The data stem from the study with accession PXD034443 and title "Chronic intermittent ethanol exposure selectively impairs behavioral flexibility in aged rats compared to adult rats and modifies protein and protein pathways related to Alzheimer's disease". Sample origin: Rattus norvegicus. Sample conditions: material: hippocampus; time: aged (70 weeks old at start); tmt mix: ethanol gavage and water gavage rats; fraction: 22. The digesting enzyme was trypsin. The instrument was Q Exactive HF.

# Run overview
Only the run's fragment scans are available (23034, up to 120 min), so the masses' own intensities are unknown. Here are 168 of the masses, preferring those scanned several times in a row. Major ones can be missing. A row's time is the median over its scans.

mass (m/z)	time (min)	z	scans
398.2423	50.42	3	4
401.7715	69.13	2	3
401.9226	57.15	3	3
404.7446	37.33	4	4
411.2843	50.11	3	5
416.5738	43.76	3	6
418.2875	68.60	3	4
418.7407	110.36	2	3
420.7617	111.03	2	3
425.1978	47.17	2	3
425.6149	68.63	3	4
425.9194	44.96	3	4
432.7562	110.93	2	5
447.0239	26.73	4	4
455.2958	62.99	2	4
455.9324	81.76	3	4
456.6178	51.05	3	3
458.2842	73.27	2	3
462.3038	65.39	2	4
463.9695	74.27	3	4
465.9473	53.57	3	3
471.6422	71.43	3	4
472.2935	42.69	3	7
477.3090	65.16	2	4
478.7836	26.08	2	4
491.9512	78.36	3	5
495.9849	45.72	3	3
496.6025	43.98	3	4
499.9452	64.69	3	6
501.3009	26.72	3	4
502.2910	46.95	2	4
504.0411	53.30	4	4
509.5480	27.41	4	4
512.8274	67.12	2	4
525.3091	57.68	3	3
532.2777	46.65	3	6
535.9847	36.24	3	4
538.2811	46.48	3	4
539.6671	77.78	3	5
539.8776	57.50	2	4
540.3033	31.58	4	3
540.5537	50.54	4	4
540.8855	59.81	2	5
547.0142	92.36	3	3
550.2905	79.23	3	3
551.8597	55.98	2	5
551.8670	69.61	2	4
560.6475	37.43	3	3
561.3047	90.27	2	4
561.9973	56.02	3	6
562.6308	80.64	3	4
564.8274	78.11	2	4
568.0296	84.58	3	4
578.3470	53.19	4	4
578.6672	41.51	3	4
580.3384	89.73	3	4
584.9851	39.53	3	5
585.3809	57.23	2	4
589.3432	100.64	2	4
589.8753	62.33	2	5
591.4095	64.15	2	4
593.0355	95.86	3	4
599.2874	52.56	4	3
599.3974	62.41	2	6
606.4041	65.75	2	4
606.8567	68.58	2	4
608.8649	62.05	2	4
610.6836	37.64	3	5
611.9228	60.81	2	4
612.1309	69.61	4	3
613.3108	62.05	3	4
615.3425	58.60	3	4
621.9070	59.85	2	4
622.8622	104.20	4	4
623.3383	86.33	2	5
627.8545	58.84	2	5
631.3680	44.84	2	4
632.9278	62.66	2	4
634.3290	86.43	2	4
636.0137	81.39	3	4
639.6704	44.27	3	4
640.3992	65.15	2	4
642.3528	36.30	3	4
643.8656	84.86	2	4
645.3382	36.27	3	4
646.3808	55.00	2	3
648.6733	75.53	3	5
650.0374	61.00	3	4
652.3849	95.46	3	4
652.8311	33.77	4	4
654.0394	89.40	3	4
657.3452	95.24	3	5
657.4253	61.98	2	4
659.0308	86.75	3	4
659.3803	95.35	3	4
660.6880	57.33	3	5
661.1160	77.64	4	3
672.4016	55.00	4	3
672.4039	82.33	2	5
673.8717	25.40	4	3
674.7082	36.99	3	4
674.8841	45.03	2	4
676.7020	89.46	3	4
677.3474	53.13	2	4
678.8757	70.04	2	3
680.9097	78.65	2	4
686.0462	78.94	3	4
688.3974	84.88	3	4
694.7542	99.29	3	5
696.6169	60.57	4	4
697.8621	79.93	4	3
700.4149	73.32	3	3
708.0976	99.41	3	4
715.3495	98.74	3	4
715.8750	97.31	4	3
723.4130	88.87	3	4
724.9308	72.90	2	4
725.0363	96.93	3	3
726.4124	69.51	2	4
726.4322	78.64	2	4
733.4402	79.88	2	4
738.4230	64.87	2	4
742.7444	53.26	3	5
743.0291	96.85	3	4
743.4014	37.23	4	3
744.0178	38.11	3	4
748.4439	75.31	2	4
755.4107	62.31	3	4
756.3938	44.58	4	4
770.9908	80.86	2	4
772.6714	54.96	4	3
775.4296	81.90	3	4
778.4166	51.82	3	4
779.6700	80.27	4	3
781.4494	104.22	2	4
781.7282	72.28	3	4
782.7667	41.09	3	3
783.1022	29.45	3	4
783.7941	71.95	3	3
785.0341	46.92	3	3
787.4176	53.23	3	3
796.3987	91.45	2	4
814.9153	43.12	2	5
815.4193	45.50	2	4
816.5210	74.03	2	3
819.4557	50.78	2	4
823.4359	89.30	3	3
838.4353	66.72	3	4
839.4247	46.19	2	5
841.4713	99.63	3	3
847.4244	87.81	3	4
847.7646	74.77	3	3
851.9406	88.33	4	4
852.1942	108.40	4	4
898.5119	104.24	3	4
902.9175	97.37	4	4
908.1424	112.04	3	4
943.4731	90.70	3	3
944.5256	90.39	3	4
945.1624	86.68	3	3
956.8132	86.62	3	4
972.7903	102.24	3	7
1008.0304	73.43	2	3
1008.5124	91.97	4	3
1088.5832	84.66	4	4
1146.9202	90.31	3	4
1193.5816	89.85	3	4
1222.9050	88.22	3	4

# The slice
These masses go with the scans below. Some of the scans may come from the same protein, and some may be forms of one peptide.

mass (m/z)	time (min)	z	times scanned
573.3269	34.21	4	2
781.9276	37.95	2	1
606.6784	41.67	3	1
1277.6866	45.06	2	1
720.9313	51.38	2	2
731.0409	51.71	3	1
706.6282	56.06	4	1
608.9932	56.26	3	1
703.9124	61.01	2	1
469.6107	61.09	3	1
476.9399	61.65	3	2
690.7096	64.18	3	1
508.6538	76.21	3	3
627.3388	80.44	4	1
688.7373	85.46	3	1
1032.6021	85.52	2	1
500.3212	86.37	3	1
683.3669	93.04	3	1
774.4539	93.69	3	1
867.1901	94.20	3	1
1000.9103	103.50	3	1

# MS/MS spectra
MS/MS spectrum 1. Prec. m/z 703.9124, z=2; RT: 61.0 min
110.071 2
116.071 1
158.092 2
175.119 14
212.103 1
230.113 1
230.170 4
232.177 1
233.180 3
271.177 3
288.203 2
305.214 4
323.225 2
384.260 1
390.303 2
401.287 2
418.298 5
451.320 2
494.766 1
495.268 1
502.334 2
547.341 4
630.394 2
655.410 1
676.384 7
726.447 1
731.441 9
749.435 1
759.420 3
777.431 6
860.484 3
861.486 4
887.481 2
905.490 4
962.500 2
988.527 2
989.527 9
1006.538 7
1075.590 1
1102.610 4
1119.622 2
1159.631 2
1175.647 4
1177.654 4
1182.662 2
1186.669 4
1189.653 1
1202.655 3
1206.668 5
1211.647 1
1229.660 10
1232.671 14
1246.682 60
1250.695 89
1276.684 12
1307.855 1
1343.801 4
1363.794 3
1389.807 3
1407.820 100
Explained peaks: 158.09 (y1-NH3); 175.12 (y1); 271.18 (y2-NH3); 288.20 (y2); 305.21 (tag ion); 384.26 (y3-NH3); 390.30 (a1); 401.29 (y3); 418.30 (b1); 495.27 (y8++); 502.33 (y4); 547.34 (b2); 630.39 (y5); 676.38 (b3); 731.44 (y6); 749.44 (a4); 759.42 (b4-H2O); 777.43 (b4); 860.48 (y7); 887.48 (b5-H2O); 905.49 (b5); 988.53 (b6-H2O); 989.53 (y8); 1006.54 (b6); 1119.62 (b7)
Putative peptide: [TMTpro]-LEETQTLLR 99%
Source protein: Dynactin subunit 1 (Dctn1, P28023)

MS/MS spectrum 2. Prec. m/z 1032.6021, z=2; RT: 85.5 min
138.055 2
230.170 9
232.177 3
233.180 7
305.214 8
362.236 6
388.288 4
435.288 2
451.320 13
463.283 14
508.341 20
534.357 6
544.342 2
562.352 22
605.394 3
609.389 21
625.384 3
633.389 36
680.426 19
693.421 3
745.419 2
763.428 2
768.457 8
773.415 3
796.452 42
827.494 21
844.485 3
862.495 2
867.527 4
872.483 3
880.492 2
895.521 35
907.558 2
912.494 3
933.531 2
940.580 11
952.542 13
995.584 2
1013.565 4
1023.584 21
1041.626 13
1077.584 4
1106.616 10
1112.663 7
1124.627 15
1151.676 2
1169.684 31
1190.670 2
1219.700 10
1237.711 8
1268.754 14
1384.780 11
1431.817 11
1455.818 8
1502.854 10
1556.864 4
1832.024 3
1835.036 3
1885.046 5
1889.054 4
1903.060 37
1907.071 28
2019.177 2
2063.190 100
Explained peaks: 305.21 (tag ion); 362.24 (b1); 435.29 (a2); 451.32 (y1); 463.28 (b2); 508.34 (y2); 534.36 (a3); 544.34 (b3-H2O); 562.35 (b3); 605.39 (a4); 609.39 (y3); 633.39 (b4); 680.43 (y4); 768.46 (a5); 796.45 (b5); 827.49 (y5); 867.53 (a6); 895.52 (b6); 940.58 (y6); 952.54 (b7); 995.58 (a8); 1023.58 (b8); 1041.63 (y7); 1106.62 (b9-H2O); 1112.66 (y8); 1124.63 (b9); 1151.68 (y9-H2O); 1169.68 (y9); 1219.70 (b10-H2O); 1237.71 (b10); 1268.75 (y10); 1384.78 (b11); 1431.82 (y11); 1455.82 (b12); 1502.85 (y12); 1556.86 (b13)
Putative peptide: [TMTpro]-GTVAYVGATLFATGK[TMTpro] 99%
Source protein: Dynactin subunit 1 (Dctn1, P28023)

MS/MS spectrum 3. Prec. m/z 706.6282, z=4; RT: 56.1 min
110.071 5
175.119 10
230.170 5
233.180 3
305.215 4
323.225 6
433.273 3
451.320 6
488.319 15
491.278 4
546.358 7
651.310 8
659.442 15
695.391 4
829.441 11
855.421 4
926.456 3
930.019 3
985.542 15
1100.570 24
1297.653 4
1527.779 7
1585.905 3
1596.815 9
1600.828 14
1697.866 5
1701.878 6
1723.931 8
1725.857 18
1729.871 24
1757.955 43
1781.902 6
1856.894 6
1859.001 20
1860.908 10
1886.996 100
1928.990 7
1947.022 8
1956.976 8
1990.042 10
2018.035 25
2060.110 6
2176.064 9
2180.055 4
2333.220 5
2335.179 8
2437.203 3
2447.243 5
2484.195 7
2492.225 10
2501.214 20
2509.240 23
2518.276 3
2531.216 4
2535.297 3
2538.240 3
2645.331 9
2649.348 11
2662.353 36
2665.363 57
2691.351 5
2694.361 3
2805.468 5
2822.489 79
Explained peaks: 175.12 (y1); 305.22 (tag ion); 488.32 (y4); 491.28 (b2); 651.31 (b3); 829.44 (y7); 985.54 (y8); 1100.57 (y9); 1723.93 (b10); 1947.02 (y14); 2060.11 (y15); 2333.22 (y17); 2518.28 (b17-H2O)
Putative peptide: [TMTpro]-ADC[Carbamidomethyl]IINANK[TMTpro]DDRPEDLSLR 99%
Source protein: Afamin (Afm, P36953)

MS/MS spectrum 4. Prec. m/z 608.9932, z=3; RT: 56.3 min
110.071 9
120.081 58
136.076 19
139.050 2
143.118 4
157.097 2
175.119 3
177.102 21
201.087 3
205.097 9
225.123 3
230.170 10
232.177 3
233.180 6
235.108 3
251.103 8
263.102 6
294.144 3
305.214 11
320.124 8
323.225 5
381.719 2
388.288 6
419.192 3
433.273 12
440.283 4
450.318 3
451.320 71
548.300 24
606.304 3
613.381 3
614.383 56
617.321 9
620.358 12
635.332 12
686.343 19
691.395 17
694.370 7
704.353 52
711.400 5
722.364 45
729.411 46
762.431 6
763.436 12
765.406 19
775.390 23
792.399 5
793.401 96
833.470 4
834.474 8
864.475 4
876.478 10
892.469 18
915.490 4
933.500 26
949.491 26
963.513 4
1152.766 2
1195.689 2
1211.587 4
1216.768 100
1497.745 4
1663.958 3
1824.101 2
Explained peaks: 120.08 (imm(F)); 136.08 (imm(Y)); 157.10 (int VG); 177.10 (int GF-CO); 205.10 (int GF); 235.11 (int FD-CO); 263.10 (int FD); 305.21 (tag ion); 320.12 (int GFD); 419.19 (int VGFD); 433.27 (b1); 451.32 (y1); 548.30 (b2); 614.38 (y2); 617.32 (b3-H2O); 635.33 (b3); 694.37 (a4); 704.35 (b4-H2O); 711.40 (y3-H2O); 722.36 (b4); 729.41 (y3); 765.41 (a5); 775.39 (b5-H2O); 793.40 (b5); 864.48 (a6); 876.48 (y4); 892.47 (b6); 915.49 (y5-H2O); 933.50 (y5); 949.49 (b7); 1211.59 (b9)
Putative peptide: [TMTpro]-QDSSAVGFDYK[TMTpro] 99%
Source protein: a variant or close relative of Src substrate cortactin (Cttn, Q66HL2)

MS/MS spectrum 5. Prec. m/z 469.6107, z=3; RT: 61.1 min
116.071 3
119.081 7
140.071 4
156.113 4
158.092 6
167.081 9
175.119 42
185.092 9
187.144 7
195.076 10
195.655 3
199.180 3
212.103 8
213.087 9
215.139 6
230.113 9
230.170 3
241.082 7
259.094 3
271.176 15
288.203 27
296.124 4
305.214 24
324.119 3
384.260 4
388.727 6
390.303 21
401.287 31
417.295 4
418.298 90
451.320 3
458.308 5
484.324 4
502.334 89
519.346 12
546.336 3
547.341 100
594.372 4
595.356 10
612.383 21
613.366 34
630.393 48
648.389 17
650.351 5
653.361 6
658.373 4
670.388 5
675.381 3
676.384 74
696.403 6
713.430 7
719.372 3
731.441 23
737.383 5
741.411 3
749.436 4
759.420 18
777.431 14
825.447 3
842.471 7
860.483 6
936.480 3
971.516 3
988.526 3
The same neutral mass as scan 1, in a different charge state and at about the same time. Recurring here: that scan's b4, y1, y2, y3, y4, y5, y6 and y7.
Explained peaks: 158.09 (y1-NH3); 175.12 (y1); 187.14 (int TL-CO); 212.10 (int TQ-H2O); 215.14 (int TL); 230.11 (int TQ); 241.08 (int EE-H2O); 259.09 (int EE); 271.18 (y2-NH3); 288.20 (y2); 305.21 (tag ion); 384.26 (y3-NH3); 390.30 (a1); 401.29 (y3); 418.30 (b1); 484.32 (y4-H2O); 502.33 (y4); 519.35 (a2); 547.34 (b2); 612.38 (y5-H2O); 613.37 (y5-NH3); 630.39 (y5); 648.39 (a3); 658.37 (b3-H2O); 676.38 (b3); 713.43 (y6-H2O); 731.44 (y6); 749.44 (a4); 759.42 (b4-H2O); 777.43 (b4); 842.47 (y7-H2O); 860.48 (y7); 971.52 (y8-H2O); 988.53 (b6-H2O)
Putative peptide: [TMTpro]-LEETQTLLR 99%
Source protein: Dynactin subunit 1 (Dctn1, P28023)

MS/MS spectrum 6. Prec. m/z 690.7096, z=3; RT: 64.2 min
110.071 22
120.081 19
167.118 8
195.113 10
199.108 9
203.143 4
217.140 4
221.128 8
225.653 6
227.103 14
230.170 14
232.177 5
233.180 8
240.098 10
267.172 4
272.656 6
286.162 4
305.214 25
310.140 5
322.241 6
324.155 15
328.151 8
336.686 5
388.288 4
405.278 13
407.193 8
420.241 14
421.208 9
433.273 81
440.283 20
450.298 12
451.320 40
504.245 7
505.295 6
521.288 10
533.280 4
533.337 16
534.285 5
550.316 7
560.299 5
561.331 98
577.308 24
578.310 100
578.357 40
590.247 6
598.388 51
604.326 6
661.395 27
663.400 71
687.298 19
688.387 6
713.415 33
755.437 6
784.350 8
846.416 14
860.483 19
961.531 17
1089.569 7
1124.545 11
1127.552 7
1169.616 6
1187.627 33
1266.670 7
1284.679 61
Explained peaks: 120.08 (imm(F)); 167.12 (int PP-CO); 195.11 (int PP); 199.11 (int PE-CO); 227.10 (int PE); 305.21 (tag ion); 310.14 (int PET-H2O); 324.16 (int PPE); 328.15 (int PET); 405.28 (a1); 421.21 (int PPPE); 433.27 (b1); 451.32 (y1); 533.34 (a2); 561.33 (b2); 590.25 (int PETFD); 598.39 (y2); 661.40 (a3); 687.30 (int PPETFD); 713.42 (y3); 860.48 (y4); 961.53 (y5); 1169.62 (y7-H2O); 1187.63 (y7); 1266.67 (y8-H2O); 1284.68 (y8)
Putative peptide: [TMTpro]-QQQPPPETFDFK[TMTpro] 99%
Source protein: Dynactin subunit 1 (Dctn1, P28023)

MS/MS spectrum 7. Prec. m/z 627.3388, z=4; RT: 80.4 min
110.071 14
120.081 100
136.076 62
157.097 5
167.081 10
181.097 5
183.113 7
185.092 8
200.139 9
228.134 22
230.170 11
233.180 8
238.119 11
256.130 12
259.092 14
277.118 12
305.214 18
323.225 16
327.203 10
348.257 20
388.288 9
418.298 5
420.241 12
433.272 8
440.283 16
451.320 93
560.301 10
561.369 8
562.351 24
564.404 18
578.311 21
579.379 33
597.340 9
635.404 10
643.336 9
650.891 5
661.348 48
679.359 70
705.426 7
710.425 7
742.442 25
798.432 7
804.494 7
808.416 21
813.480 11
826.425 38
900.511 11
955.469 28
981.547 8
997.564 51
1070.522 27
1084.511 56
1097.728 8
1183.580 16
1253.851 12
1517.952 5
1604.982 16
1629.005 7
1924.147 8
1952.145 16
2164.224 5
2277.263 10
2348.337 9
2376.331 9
Explained peaks: 120.08 (imm(F)); 136.08 (imm(Y)); 157.10 (int PS-CO); 167.08 (int PS-H2O); 185.09 (int PS); 200.14 (int VQ-CO); 228.13 (int VQ); 238.12 (int PSA-H2O); 256.13 (int PSA); 259.09 (int EE); 277.12 (int FE); 305.21 (tag ion); 327.20 (int VVQ); 420.24 (b1); 451.32 (y1); 560.30 (b3-H2O); 561.37 (y2-H2O); 562.35 (y2-NH3); 578.31 (b3); 579.38 (y2); 661.35 (b4-H2O); 679.36 (b4); 742.44 (y3); 798.43 (a5); 808.42 (b5-H2O); 813.48 (y4); 826.43 (b5); 900.51 (y5); 955.47 (b6); 997.56 (y6); 1084.51 (b7); 1183.58 (b8)
Putative peptide: [TMTpro]-N[Deamidated]ASTFEEVVQVPSAYQK[TMTpro] 99%
Source protein: Src substrate cortactin (Cttn, Q66HL2)

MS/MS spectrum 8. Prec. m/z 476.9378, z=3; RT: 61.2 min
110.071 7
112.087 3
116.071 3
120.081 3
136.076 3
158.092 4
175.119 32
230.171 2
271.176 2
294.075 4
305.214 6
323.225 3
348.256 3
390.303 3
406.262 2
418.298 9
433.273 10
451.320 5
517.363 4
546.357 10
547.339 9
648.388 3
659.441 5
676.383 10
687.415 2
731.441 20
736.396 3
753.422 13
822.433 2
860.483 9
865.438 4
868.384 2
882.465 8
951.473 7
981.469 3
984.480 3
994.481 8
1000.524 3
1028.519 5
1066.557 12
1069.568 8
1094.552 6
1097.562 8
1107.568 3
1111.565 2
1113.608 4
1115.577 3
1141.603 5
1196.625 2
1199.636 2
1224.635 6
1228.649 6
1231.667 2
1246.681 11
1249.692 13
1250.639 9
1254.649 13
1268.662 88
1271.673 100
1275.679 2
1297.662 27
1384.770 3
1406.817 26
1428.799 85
Against scan 5, the neutral mass is about 21.98 Da heavier. The peaks in common include scan 5's b1, b2, y1 and y6. Shifted by that mass: scan 5's y7 to 882.47.
Explained peaks: 112.09 (imm(R-NH3)); 158.09 (y1-NH3); 175.12 (y1); 271.18 (y2-NH3); 305.21 (tag ion); 390.30 (a1); 418.30 (b1); 547.34 (b2); 731.44 (y6); 865.44 (y7-NH3); 882.47 (y7); 994.48 (y8-NH3); 1000.52 (a6); 1028.52 (b6); 1113.61 (a7); 1141.60 (b7); 1428.80 (parent)
Putative peptide: [TMTpro]-LEETQTLLR plus a sodium ion in place of a proton (+21.982 Da), site not determined 90%
Source protein: Dynactin subunit 1 (Dctn1, P28023)

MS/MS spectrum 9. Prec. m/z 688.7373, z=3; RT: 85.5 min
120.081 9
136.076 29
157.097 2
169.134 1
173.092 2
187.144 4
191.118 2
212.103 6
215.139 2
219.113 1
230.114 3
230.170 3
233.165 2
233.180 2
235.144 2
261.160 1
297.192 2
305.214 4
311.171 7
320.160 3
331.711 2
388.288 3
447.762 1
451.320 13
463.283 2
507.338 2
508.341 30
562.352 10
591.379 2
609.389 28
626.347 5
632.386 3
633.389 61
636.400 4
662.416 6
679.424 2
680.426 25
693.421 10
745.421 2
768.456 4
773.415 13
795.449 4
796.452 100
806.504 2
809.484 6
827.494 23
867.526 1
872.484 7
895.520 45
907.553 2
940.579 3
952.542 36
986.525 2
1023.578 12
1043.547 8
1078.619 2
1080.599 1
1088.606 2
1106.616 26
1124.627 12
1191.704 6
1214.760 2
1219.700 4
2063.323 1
Same neutral mass as scan 2, in a different charge state and at about the same time. The peaks in common include scan 2's b8, b9, y1, y2, y3, y4, y5 and y6.
Explained peaks: 120.08 (imm(F)); 136.08 (imm(Y)); 157.10 (int VG); 173.09 (int AT); 187.14 (int TL-CO); 191.12 (int FA-CO); 212.10 (int GAT-H2O); 215.14 (int TL); 219.11 (int FA); 230.11 (int GAT); 233.17 (int LF-CO); 261.16 (int LF); 305.21 (tag ion); 320.16 (int YVG); 331.71 (y4-H2O++); 451.32 (y1); 463.28 (b2); 508.34 (y2); 562.35 (b3); 591.38 (y3-H2O); 609.39 (y3); 633.39 (b4); 662.42 (y4-H2O); 680.43 (y4); 768.46 (a5); 796.45 (b5); 809.48 (y5-H2O); 827.49 (y5); 867.53 (a6); 895.52 (b6); 940.58 (y6); 952.54 (b7); 1023.58 (b8); 1106.62 (b9-H2O); 1124.63 (b9); 1219.70 (b10-H2O)
Putative peptide: [TMTpro]-GTVAYVGATLFATGK[TMTpro] 99%
Source protein: Dynactin subunit 1 (Dctn1, P28023)

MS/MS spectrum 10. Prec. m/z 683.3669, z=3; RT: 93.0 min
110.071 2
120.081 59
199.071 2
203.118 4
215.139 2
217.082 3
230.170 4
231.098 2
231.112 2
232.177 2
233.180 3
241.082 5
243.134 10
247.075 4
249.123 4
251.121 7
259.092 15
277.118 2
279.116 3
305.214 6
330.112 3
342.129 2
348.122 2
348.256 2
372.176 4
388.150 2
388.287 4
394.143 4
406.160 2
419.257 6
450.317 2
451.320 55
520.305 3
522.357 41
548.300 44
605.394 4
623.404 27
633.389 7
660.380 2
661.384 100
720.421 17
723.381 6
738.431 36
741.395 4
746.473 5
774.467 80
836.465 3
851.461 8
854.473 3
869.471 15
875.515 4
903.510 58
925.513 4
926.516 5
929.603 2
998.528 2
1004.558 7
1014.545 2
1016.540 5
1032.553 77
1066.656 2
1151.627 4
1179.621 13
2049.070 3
Explained peaks: 120.08 (imm(F)); 199.07 (int DT-H2O); 215.14 (int EL-CO); 217.08 (int DT); 231.10 (int EE-CO); 241.08 (int EE-H2O); 243.13 (int EL); 247.08 (int MD); 249.12 (int EF-CO); 251.12 (int FM-CO); 259.09 (int EE); 277.12 (int EF); 279.12 (int FM); 305.21 (tag ion); 330.11 (int MDT-H2O); 348.12 (int MDT); 372.18 (int LEE); 388.15 (int EEF-H2O); 394.14 (int FMD); 406.16 (int EEF); 419.26 (b1); 451.32 (y1); 520.31 (a2); 522.36 (y2); 548.30 (b2); 605.39 (y3-H2O); 623.40 (y3); 633.39 (a3); 661.38 (b3); 720.42 (y4-H2O); 738.43 (y4); 746.47 (a4); 774.47 (b4); 851.46 (y5-H2O); 869.47 (y5); 875.52 (a5); 903.51 (b5); 998.53 (y6-H2O); 1004.56 (a6); 1014.55 (b6-H2O); 1016.54 (y6); 1032.55 (b6); 1151.63 (a7); 1179.62 (b7)
Putative peptide: [TMTpro]-NELLEEFMDTAK[TMTpro] 99%
Source protein: Small ribosomal subunit protein mS39 (Ptcd3, A0A8I6ANU2)

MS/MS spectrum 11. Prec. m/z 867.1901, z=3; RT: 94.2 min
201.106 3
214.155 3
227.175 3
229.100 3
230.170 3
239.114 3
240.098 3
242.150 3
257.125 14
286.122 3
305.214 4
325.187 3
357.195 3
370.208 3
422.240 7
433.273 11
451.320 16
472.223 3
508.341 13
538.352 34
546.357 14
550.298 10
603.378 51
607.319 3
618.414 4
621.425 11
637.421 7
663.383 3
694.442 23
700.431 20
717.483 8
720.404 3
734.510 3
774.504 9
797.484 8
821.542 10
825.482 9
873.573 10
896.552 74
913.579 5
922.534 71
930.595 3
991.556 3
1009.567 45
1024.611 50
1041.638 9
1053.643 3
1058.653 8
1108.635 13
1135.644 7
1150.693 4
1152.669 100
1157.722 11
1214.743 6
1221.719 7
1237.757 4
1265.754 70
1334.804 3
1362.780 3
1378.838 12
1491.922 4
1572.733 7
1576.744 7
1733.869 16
Explained peaks: 201.11 (int PM-CO); 214.16 (int QI-CO); 227.18 (int II); 229.10 (int PM); 242.15 (int QI); 257.13 (int QQ); 286.12 (int PMG); 305.21 (tag ion); 325.19 (int PVQ); 370.21 (int QQI); 422.24 (int PPVQ); 433.27 (b1); 451.32 (y1); 472.22 (int PMGVS); 538.35 (y2); 546.36 (b2); 550.30 (int PPVQQ); 603.38 (b3); 637.42 (y3); 663.38 (int PPVQQI); 694.44 (y4); 700.43 (b4); 797.48 (b5); 825.48 (y5); 896.55 (b6); 922.53 (y6); 991.56 (y7-H2O); 1009.57 (y7); 1024.61 (b7); 1108.64 (y8); 1135.64 (b8-NH3); 1152.67 (b8); 1221.72 (y9); 1237.76 (a9); 1265.75 (b9); 1334.80 (y10); 1378.84 (b10); 1491.92 (b11)
Putative peptide: [TMTpro]-QLGPPVQQIILVSPMGVSK[TMTpro] 99%
Source protein: General vesicular transport factor p115 (Uso1, P41542)

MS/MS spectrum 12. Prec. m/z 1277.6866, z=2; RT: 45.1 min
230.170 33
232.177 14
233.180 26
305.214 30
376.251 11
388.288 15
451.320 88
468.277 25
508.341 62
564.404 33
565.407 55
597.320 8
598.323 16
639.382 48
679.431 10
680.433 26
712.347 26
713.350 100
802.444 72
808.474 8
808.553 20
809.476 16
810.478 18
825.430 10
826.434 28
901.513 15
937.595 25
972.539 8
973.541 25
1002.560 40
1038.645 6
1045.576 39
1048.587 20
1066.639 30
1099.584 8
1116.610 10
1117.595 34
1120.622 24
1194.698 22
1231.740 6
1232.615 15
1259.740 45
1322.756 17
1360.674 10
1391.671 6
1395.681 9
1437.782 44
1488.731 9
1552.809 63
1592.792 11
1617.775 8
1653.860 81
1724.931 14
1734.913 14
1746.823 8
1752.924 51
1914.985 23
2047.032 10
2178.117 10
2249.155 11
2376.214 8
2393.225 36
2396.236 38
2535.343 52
Explained peaks: 305.21 (tag ion); 376.25 (b1); 451.32 (y1); 508.34 (y2); 639.38 (y3); 802.44 (y4); 808.55 (b2); 901.51 (y5); 937.60 (b3); 1002.56 (y6); 1038.65 (a4); 1066.64 (b4); 1099.58 (y7-H2O); 1117.60 (y7); 1194.70 (b5); 1232.62 (y8); 1322.76 (b6); 1360.67 (y9); 1437.78 (b7); 1488.73 (y10); 1552.81 (b8); 1617.78 (y11); 1653.86 (b9); 1724.93 (a10); 1734.91 (b10-H2O); 1746.82 (y12); 1752.92 (b10); 2047.03 (b12)
Putative peptide: [TMTpro]-AK[TMTpro]EEQQDDTVYMGK[TMTpro] 99%
Source protein: Dynactin subunit 1 (Dctn1, P28023)

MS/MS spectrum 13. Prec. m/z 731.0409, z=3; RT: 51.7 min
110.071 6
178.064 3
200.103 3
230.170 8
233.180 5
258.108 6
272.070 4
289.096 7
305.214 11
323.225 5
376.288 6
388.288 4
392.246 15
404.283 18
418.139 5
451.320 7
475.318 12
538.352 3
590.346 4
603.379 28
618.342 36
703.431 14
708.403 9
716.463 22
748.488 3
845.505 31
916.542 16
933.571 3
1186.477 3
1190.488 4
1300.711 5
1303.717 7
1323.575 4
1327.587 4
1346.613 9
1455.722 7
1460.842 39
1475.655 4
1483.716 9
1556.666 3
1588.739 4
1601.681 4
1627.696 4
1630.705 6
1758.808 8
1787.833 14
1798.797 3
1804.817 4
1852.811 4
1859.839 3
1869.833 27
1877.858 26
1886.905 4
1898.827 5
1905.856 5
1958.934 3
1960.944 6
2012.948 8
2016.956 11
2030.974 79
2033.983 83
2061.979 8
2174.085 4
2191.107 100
Explained peaks: none
Putative peptide: none found

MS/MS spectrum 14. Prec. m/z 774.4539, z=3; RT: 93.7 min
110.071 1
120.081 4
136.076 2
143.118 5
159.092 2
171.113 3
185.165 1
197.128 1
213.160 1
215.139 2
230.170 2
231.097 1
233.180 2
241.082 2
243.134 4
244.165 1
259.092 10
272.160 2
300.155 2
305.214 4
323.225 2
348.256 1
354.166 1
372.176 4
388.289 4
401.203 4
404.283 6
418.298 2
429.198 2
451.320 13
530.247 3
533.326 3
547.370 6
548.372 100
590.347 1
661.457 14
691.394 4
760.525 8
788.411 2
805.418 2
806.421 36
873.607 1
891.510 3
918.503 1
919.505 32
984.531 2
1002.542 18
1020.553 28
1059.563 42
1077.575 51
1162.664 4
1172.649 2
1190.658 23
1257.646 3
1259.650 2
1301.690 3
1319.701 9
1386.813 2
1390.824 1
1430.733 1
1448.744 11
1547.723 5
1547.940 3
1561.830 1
Explained peaks: 143.12 (int GI-CO); 171.11 (int GI); 185.17 (int IV-CO); 197.13 (int IT-H2O); 213.16 (int IV); 215.14 (int IT); 231.10 (int EE-CO); 241.08 (int EE-H2O); 243.13 (int IE); 259.09 (int EE); 272.16 (int ITG); 300.16 (int GIE); 305.21 (tag ion); 354.17 (int IEE-H2O); 372.18 (int IEE); 401.20 (int TGIE); 404.28 (b1); 429.20 (int GIEE); 451.32 (y1); 533.33 (b2); 548.37 (y2); 590.35 (b3); 661.46 (y3); 691.39 (b4); 760.53 (y4); 788.41 (b5-H2O); 806.42 (b5); 873.61 (y5); 891.51 (a6); 919.51 (b6); 1002.54 (b7-H2O); 1020.55 (b7); 1059.56 (b8-H2O); 1077.58 (b8); 1162.66 (a9); 1172.65 (b9-H2O); 1190.66 (b9); 1301.69 (b10-H2O); 1319.70 (b10); 1430.73 (b11-H2O); 1448.74 (b11); 1561.83 (b12)
Putative peptide: [TMTpro]-VEGTDITGIEEIVIPK[TMTpro] 99%
Source protein: Small ribosomal subunit protein mS39 (Ptcd3, A0A8I6ANU2)

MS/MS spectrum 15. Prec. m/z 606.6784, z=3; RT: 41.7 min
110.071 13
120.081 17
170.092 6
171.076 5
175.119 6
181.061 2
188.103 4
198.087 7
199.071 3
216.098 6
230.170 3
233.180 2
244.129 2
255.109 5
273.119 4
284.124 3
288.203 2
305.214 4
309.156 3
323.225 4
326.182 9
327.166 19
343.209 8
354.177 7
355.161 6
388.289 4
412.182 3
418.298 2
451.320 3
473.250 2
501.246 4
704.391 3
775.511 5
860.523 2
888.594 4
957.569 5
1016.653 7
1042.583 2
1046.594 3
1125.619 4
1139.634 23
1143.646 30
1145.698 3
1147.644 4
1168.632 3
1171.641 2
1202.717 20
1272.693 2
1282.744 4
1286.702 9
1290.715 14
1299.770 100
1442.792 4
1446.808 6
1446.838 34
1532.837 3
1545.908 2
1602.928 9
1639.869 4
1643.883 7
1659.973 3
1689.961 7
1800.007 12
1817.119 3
Explained peaks: 120.08 (imm(F)); 175.12 (y1); 188.10 (a2); 198.09 (b2-H2O); 199.07 (b2-NH3); 216.10 (b2); 244.13 (int SGV); 255.11 (b3-H2O); 273.12 (b3); 284.12 (int PGE); 305.21 (tag ion); 326.18 (y3-NH3); 343.21 (y3); 354.18 (b4-H2O); 355.16 (b4-NH3); 412.18 (int PGEQ); 501.25 (b5-H2O); 775.51 (y4); 888.59 (y5); 957.57 (int PGEQIK[TMTpro]); 1016.65 (y6); 1145.70 (y7); 1202.72 (y8); 1282.74 (y9-NH3); 1299.77 (y9); 1446.84 (y10); 1545.91 (y11); 1602.93 (y12); 1689.96 (y13)
Putative peptide: QSGVFPGEQIK[TMTpro]PAR 99%
Source protein: 1-acylglycerol-3-phosphate O-acyltransferase 3 (Predicted), isoform CRA_b (Agpat3, A6JK33)

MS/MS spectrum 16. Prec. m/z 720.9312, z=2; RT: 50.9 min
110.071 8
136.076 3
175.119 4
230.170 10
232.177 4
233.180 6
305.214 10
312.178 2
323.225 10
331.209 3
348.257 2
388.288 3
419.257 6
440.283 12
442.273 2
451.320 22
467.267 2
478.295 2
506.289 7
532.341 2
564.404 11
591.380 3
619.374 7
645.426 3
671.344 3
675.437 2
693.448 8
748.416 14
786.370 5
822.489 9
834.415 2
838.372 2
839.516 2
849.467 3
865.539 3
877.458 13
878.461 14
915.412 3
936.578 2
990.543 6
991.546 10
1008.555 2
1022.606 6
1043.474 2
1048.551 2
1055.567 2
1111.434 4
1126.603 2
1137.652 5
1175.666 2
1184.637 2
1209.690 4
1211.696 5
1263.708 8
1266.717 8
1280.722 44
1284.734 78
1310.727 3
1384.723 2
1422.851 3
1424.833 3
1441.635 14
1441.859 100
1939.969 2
Explained peaks: 305.21 (tag ion); 419.26 (b1); 451.32 (y1); 564.40 (y2); 591.38 (a3); 619.37 (b3); 675.44 (y3-H2O); 693.45 (y3); 748.42 (b4); 822.49 (y4); 849.47 (a5); 877.46 (b5); 990.54 (b6); 1022.61 (y6)
Putative peptide: [TMTpro]-NVTEELK[TMTpro] 95%
Source protein: Ceramide transfer protein (Cert1, D4ACN6)

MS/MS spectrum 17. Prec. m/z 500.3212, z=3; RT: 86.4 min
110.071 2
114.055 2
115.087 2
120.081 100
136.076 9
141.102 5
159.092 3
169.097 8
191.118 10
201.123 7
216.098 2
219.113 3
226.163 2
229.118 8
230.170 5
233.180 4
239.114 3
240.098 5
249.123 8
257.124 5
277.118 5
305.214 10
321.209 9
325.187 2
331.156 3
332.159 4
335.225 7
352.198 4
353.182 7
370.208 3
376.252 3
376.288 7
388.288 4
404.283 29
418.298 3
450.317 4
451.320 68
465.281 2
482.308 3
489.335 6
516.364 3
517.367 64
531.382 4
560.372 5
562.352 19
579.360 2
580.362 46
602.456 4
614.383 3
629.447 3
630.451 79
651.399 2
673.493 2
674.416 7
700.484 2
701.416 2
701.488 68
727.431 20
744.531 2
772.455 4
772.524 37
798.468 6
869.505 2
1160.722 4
Explained peaks: 120.08 (imm(F)); 191.12 (int AF-CO); 219.11 (int AF); 226.16 (y1++); 249.12 (int FE-CO); 277.12 (int FE); 305.21 (tag ion); 376.29 (a1); 404.28 (b1); 451.32 (y1); 517.37 (b2); 562.35 (y2-H2O); 580.36 (y2); 602.46 (a3); 630.45 (b3); 673.49 (a4); 701.49 (b4); 727.43 (y3); 744.53 (a5); 772.52 (b5); 798.47 (y4); 869.51 (y5)
Putative peptide: [TMTpro]-VLLAAFEK[TMTpro] 99%
Source protein: E3 ubiquitin-protein ligase MGRN1 (Mgrn1, Q5XIQ4)

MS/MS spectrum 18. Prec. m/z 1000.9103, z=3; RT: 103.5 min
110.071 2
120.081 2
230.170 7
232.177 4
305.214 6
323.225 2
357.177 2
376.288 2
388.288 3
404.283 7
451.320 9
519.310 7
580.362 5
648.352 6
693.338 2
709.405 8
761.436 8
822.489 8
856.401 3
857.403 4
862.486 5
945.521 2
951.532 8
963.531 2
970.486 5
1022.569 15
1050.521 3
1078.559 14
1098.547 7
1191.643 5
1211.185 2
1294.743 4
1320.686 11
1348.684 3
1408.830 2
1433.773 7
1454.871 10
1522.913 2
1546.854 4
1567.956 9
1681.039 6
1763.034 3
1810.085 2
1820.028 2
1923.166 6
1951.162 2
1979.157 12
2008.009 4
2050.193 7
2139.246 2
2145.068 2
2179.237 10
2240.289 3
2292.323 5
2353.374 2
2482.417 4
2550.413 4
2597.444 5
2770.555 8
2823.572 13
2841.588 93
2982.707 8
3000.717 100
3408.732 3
Explained peaks: 305.21 (tag ion); 376.29 (a1); 404.28 (b1); 451.32 (y1); 519.31 (b2); 580.36 (y2); 648.35 (b3); 709.41 (y3); 761.44 (b4); 822.49 (y4); 862.49 (b5); 945.52 (b6-H2O); 951.53 (y5); 963.53 (b6); 1022.57 (y6); 1078.56 (b7); 1191.64 (b8); 1211.19 (b16++); 1320.69 (b9); 1433.77 (b10); 1454.87 (y7); 1546.85 (b11); 1567.96 (y8); 1681.04 (y9); 1810.09 (y10); 1923.17 (y11); 1951.16 (a12); 1979.16 (b12); 2050.19 (b13); 2139.25 (y13); 2179.24 (b14); 2240.29 (y14); 2292.32 (b15); 2353.37 (y15); 2482.42 (y16); 2550.41 (b17); 2597.44 (y17); 3000.72 (parent)
Putative peptide: [TMTpro]-VDELTTDLEILK[TMTpro]AEIEEK[TMTpro] 99%
Source protein: Dynactin subunit 1 (Dctn1, P28023)

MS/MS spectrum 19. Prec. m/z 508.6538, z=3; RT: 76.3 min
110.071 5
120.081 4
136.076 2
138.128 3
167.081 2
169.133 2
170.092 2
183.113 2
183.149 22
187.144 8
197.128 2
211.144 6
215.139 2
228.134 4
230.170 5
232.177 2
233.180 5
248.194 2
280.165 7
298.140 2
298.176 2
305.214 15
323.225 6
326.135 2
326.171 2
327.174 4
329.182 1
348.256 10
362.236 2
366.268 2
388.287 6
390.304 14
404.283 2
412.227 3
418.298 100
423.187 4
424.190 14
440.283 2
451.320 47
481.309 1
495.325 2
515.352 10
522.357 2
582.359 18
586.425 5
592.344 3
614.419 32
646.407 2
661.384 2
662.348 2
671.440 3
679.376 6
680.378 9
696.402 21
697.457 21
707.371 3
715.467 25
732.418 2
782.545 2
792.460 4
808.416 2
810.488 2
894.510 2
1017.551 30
Explained peaks: 169.13 (int PV-CO); 187.14 (int TL-CO); 197.13 (int PV); 215.14 (int TL); 228.13 (int LN); 280.17 (int PVT-H2O); 298.18 (int PVT); 305.21 (tag ion); 329.18 (int TLN); 390.30 (a1); 418.30 (b1); 451.32 (y1); 515.35 (b2); 582.36 (y2); 586.43 (a3); 614.42 (b3); 679.38 (y3-NH3); 696.40 (y3); 697.46 (b4-H2O); 715.47 (b4); 792.46 (y4-NH3)
Putative peptide: [TMTpro]-IPVTLNMK[TMTpro] 99%
Source protein: Acyl-protein thioesterase 2 (Lypla2, Q9QYL8)

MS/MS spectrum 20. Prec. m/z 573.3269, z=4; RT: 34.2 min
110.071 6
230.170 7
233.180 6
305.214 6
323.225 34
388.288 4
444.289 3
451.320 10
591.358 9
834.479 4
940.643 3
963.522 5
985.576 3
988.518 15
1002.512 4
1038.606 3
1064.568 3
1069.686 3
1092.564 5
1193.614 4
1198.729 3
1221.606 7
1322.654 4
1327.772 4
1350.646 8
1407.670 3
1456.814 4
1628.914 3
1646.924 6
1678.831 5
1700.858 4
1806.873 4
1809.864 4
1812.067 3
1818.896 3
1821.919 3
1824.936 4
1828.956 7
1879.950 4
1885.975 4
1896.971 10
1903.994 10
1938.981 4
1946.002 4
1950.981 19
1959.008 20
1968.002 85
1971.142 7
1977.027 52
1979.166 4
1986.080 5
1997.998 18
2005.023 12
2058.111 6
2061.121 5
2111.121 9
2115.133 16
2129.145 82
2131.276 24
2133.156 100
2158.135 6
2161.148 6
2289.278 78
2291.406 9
Explained peaks: 305.21 (tag ion); 451.32 (y1); 591.36 (b2-NH3); 834.48 (b4); 940.64 (y3); 963.52 (b5); 1064.57 (a6); 1069.69 (y4); 1092.56 (b6); 1193.61 (a7); 1198.73 (y5); 1221.61 (b7); 1322.65 (a8); 1327.77 (y6); 1350.65 (b8); 1407.67 (b9); 1456.81 (y7)
Putative peptide: [TMTpro]-RFPEEEEEGK[TMTpro]K[TMTpro] 90%
Source protein: Sorting nexin 10 (Snx10, A0A8I6APC8)

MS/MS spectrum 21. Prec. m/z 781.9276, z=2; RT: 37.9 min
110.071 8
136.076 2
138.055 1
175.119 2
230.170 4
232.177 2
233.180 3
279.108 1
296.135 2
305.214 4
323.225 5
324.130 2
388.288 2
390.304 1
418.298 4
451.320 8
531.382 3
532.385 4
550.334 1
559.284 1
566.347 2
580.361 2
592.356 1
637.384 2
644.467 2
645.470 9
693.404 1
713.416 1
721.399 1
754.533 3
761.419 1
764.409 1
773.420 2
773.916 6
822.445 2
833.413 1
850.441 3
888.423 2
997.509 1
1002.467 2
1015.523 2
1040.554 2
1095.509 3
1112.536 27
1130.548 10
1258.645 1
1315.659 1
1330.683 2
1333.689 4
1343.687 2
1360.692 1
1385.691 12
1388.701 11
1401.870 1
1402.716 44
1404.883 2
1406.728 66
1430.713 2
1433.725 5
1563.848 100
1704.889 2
Explained peaks: 305.21 (tag ion); 451.32 (y1); 566.35 (y2); 592.36 (b2); 693.40 (a3); 713.42 (y3); 721.40 (b3); 773.42 (parent-NH3++); 822.45 (a4); 833.41 (b4-NH3); 850.44 (b4); 997.51 (b5); 1095.51 (b6-NH3); 1112.54 (b6)
Putative peptide: [TMTpro]-MREEFDK[TMTpro] 90%
Source protein: Cleavage and polyadenylation specificity factor subunit 5 (Nudt21, Q4KM65)

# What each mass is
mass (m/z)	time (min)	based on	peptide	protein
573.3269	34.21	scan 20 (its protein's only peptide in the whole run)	[TMTpro]-RFPEEEEEGK[TMTpro]K[TMTpro]	Snx10 (rests on one peptide)
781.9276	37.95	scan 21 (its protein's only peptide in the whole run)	[TMTpro]-MREEFDK[TMTpro]	Nudt21 (rests on one peptide)
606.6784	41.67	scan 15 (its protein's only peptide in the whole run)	QSGVFPGEQIK[TMTpro]PAR	Agpat3 (rests on one peptide)
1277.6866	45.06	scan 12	[TMTpro]-AK[TMTpro]EEQQDDTVYMGK[TMTpro]	Dctn1
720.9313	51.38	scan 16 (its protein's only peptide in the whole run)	[TMTpro]-NVTEELK[TMTpro]	Cert1 (rests on one peptide)
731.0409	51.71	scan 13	unknown	-
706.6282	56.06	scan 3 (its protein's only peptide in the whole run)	[TMTpro]-ADC[Carbamidomethyl]IINANK[TMTpro]DDRPEDLSLR	Afm (rests on one peptide)
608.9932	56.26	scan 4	[TMTpro]-QDSSAVGFDYK[TMTpro]	a variant or close relative of Cttn
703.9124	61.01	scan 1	[TMTpro]-LEETQTLLR	Dctn1
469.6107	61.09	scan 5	[TMTpro]-LEETQTLLR	Dctn1
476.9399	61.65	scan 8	[TMTpro]-LEETQTLLR + a sodium ion in place of a proton (+21.982 Da) (site open)	Dctn1
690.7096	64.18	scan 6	[TMTpro]-QQQPPPETFDFK[TMTpro]	Dctn1
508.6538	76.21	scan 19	[TMTpro]-IPVTLNMK[TMTpro]	Lypla2
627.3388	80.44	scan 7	[TMTpro]-N[Deamidated]ASTFEEVVQVPSAYQK[TMTpro]	Cttn
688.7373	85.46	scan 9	[TMTpro]-GTVAYVGATLFATGK[TMTpro]	Dctn1
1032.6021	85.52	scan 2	[TMTpro]-GTVAYVGATLFATGK[TMTpro]	Dctn1
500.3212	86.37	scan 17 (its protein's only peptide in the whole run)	[TMTpro]-VLLAAFEK[TMTpro]	Mgrn1 (rests on one peptide)
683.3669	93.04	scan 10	[TMTpro]-NELLEEFMDTAK[TMTpro]	Ptcd3
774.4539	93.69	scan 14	[TMTpro]-VEGTDITGIEEIVIPK[TMTpro]	Ptcd3
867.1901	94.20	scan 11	[TMTpro]-QLGPPVQQIILVSPMGVSK[TMTpro]	Uso1
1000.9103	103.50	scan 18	[TMTpro]-VDELTTDLEILK[TMTpro]AEIEEK[TMTpro]	Dctn1

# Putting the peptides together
- Scans 1, 2, 5, 6, 8, 9, 12 and 18: 5 peptides of Dynactin subunit 1 (Dctn1, P28023). These scans cover residues 42-56, 331-348, 544-555, 997-1005 and 1236-1249 of its 1280 residues.
- Scans 4 and 7: 2 peptides of Src substrate cortactin (Cttn, Q66HL2) or of its close relatives.
- Scans 10 and 14: 2 peptides of Small ribosomal subunit protein mS39 (Ptcd3, A0A8I6ANU2). These scans cover residues 71-86 and 667-678 of its 747 residues.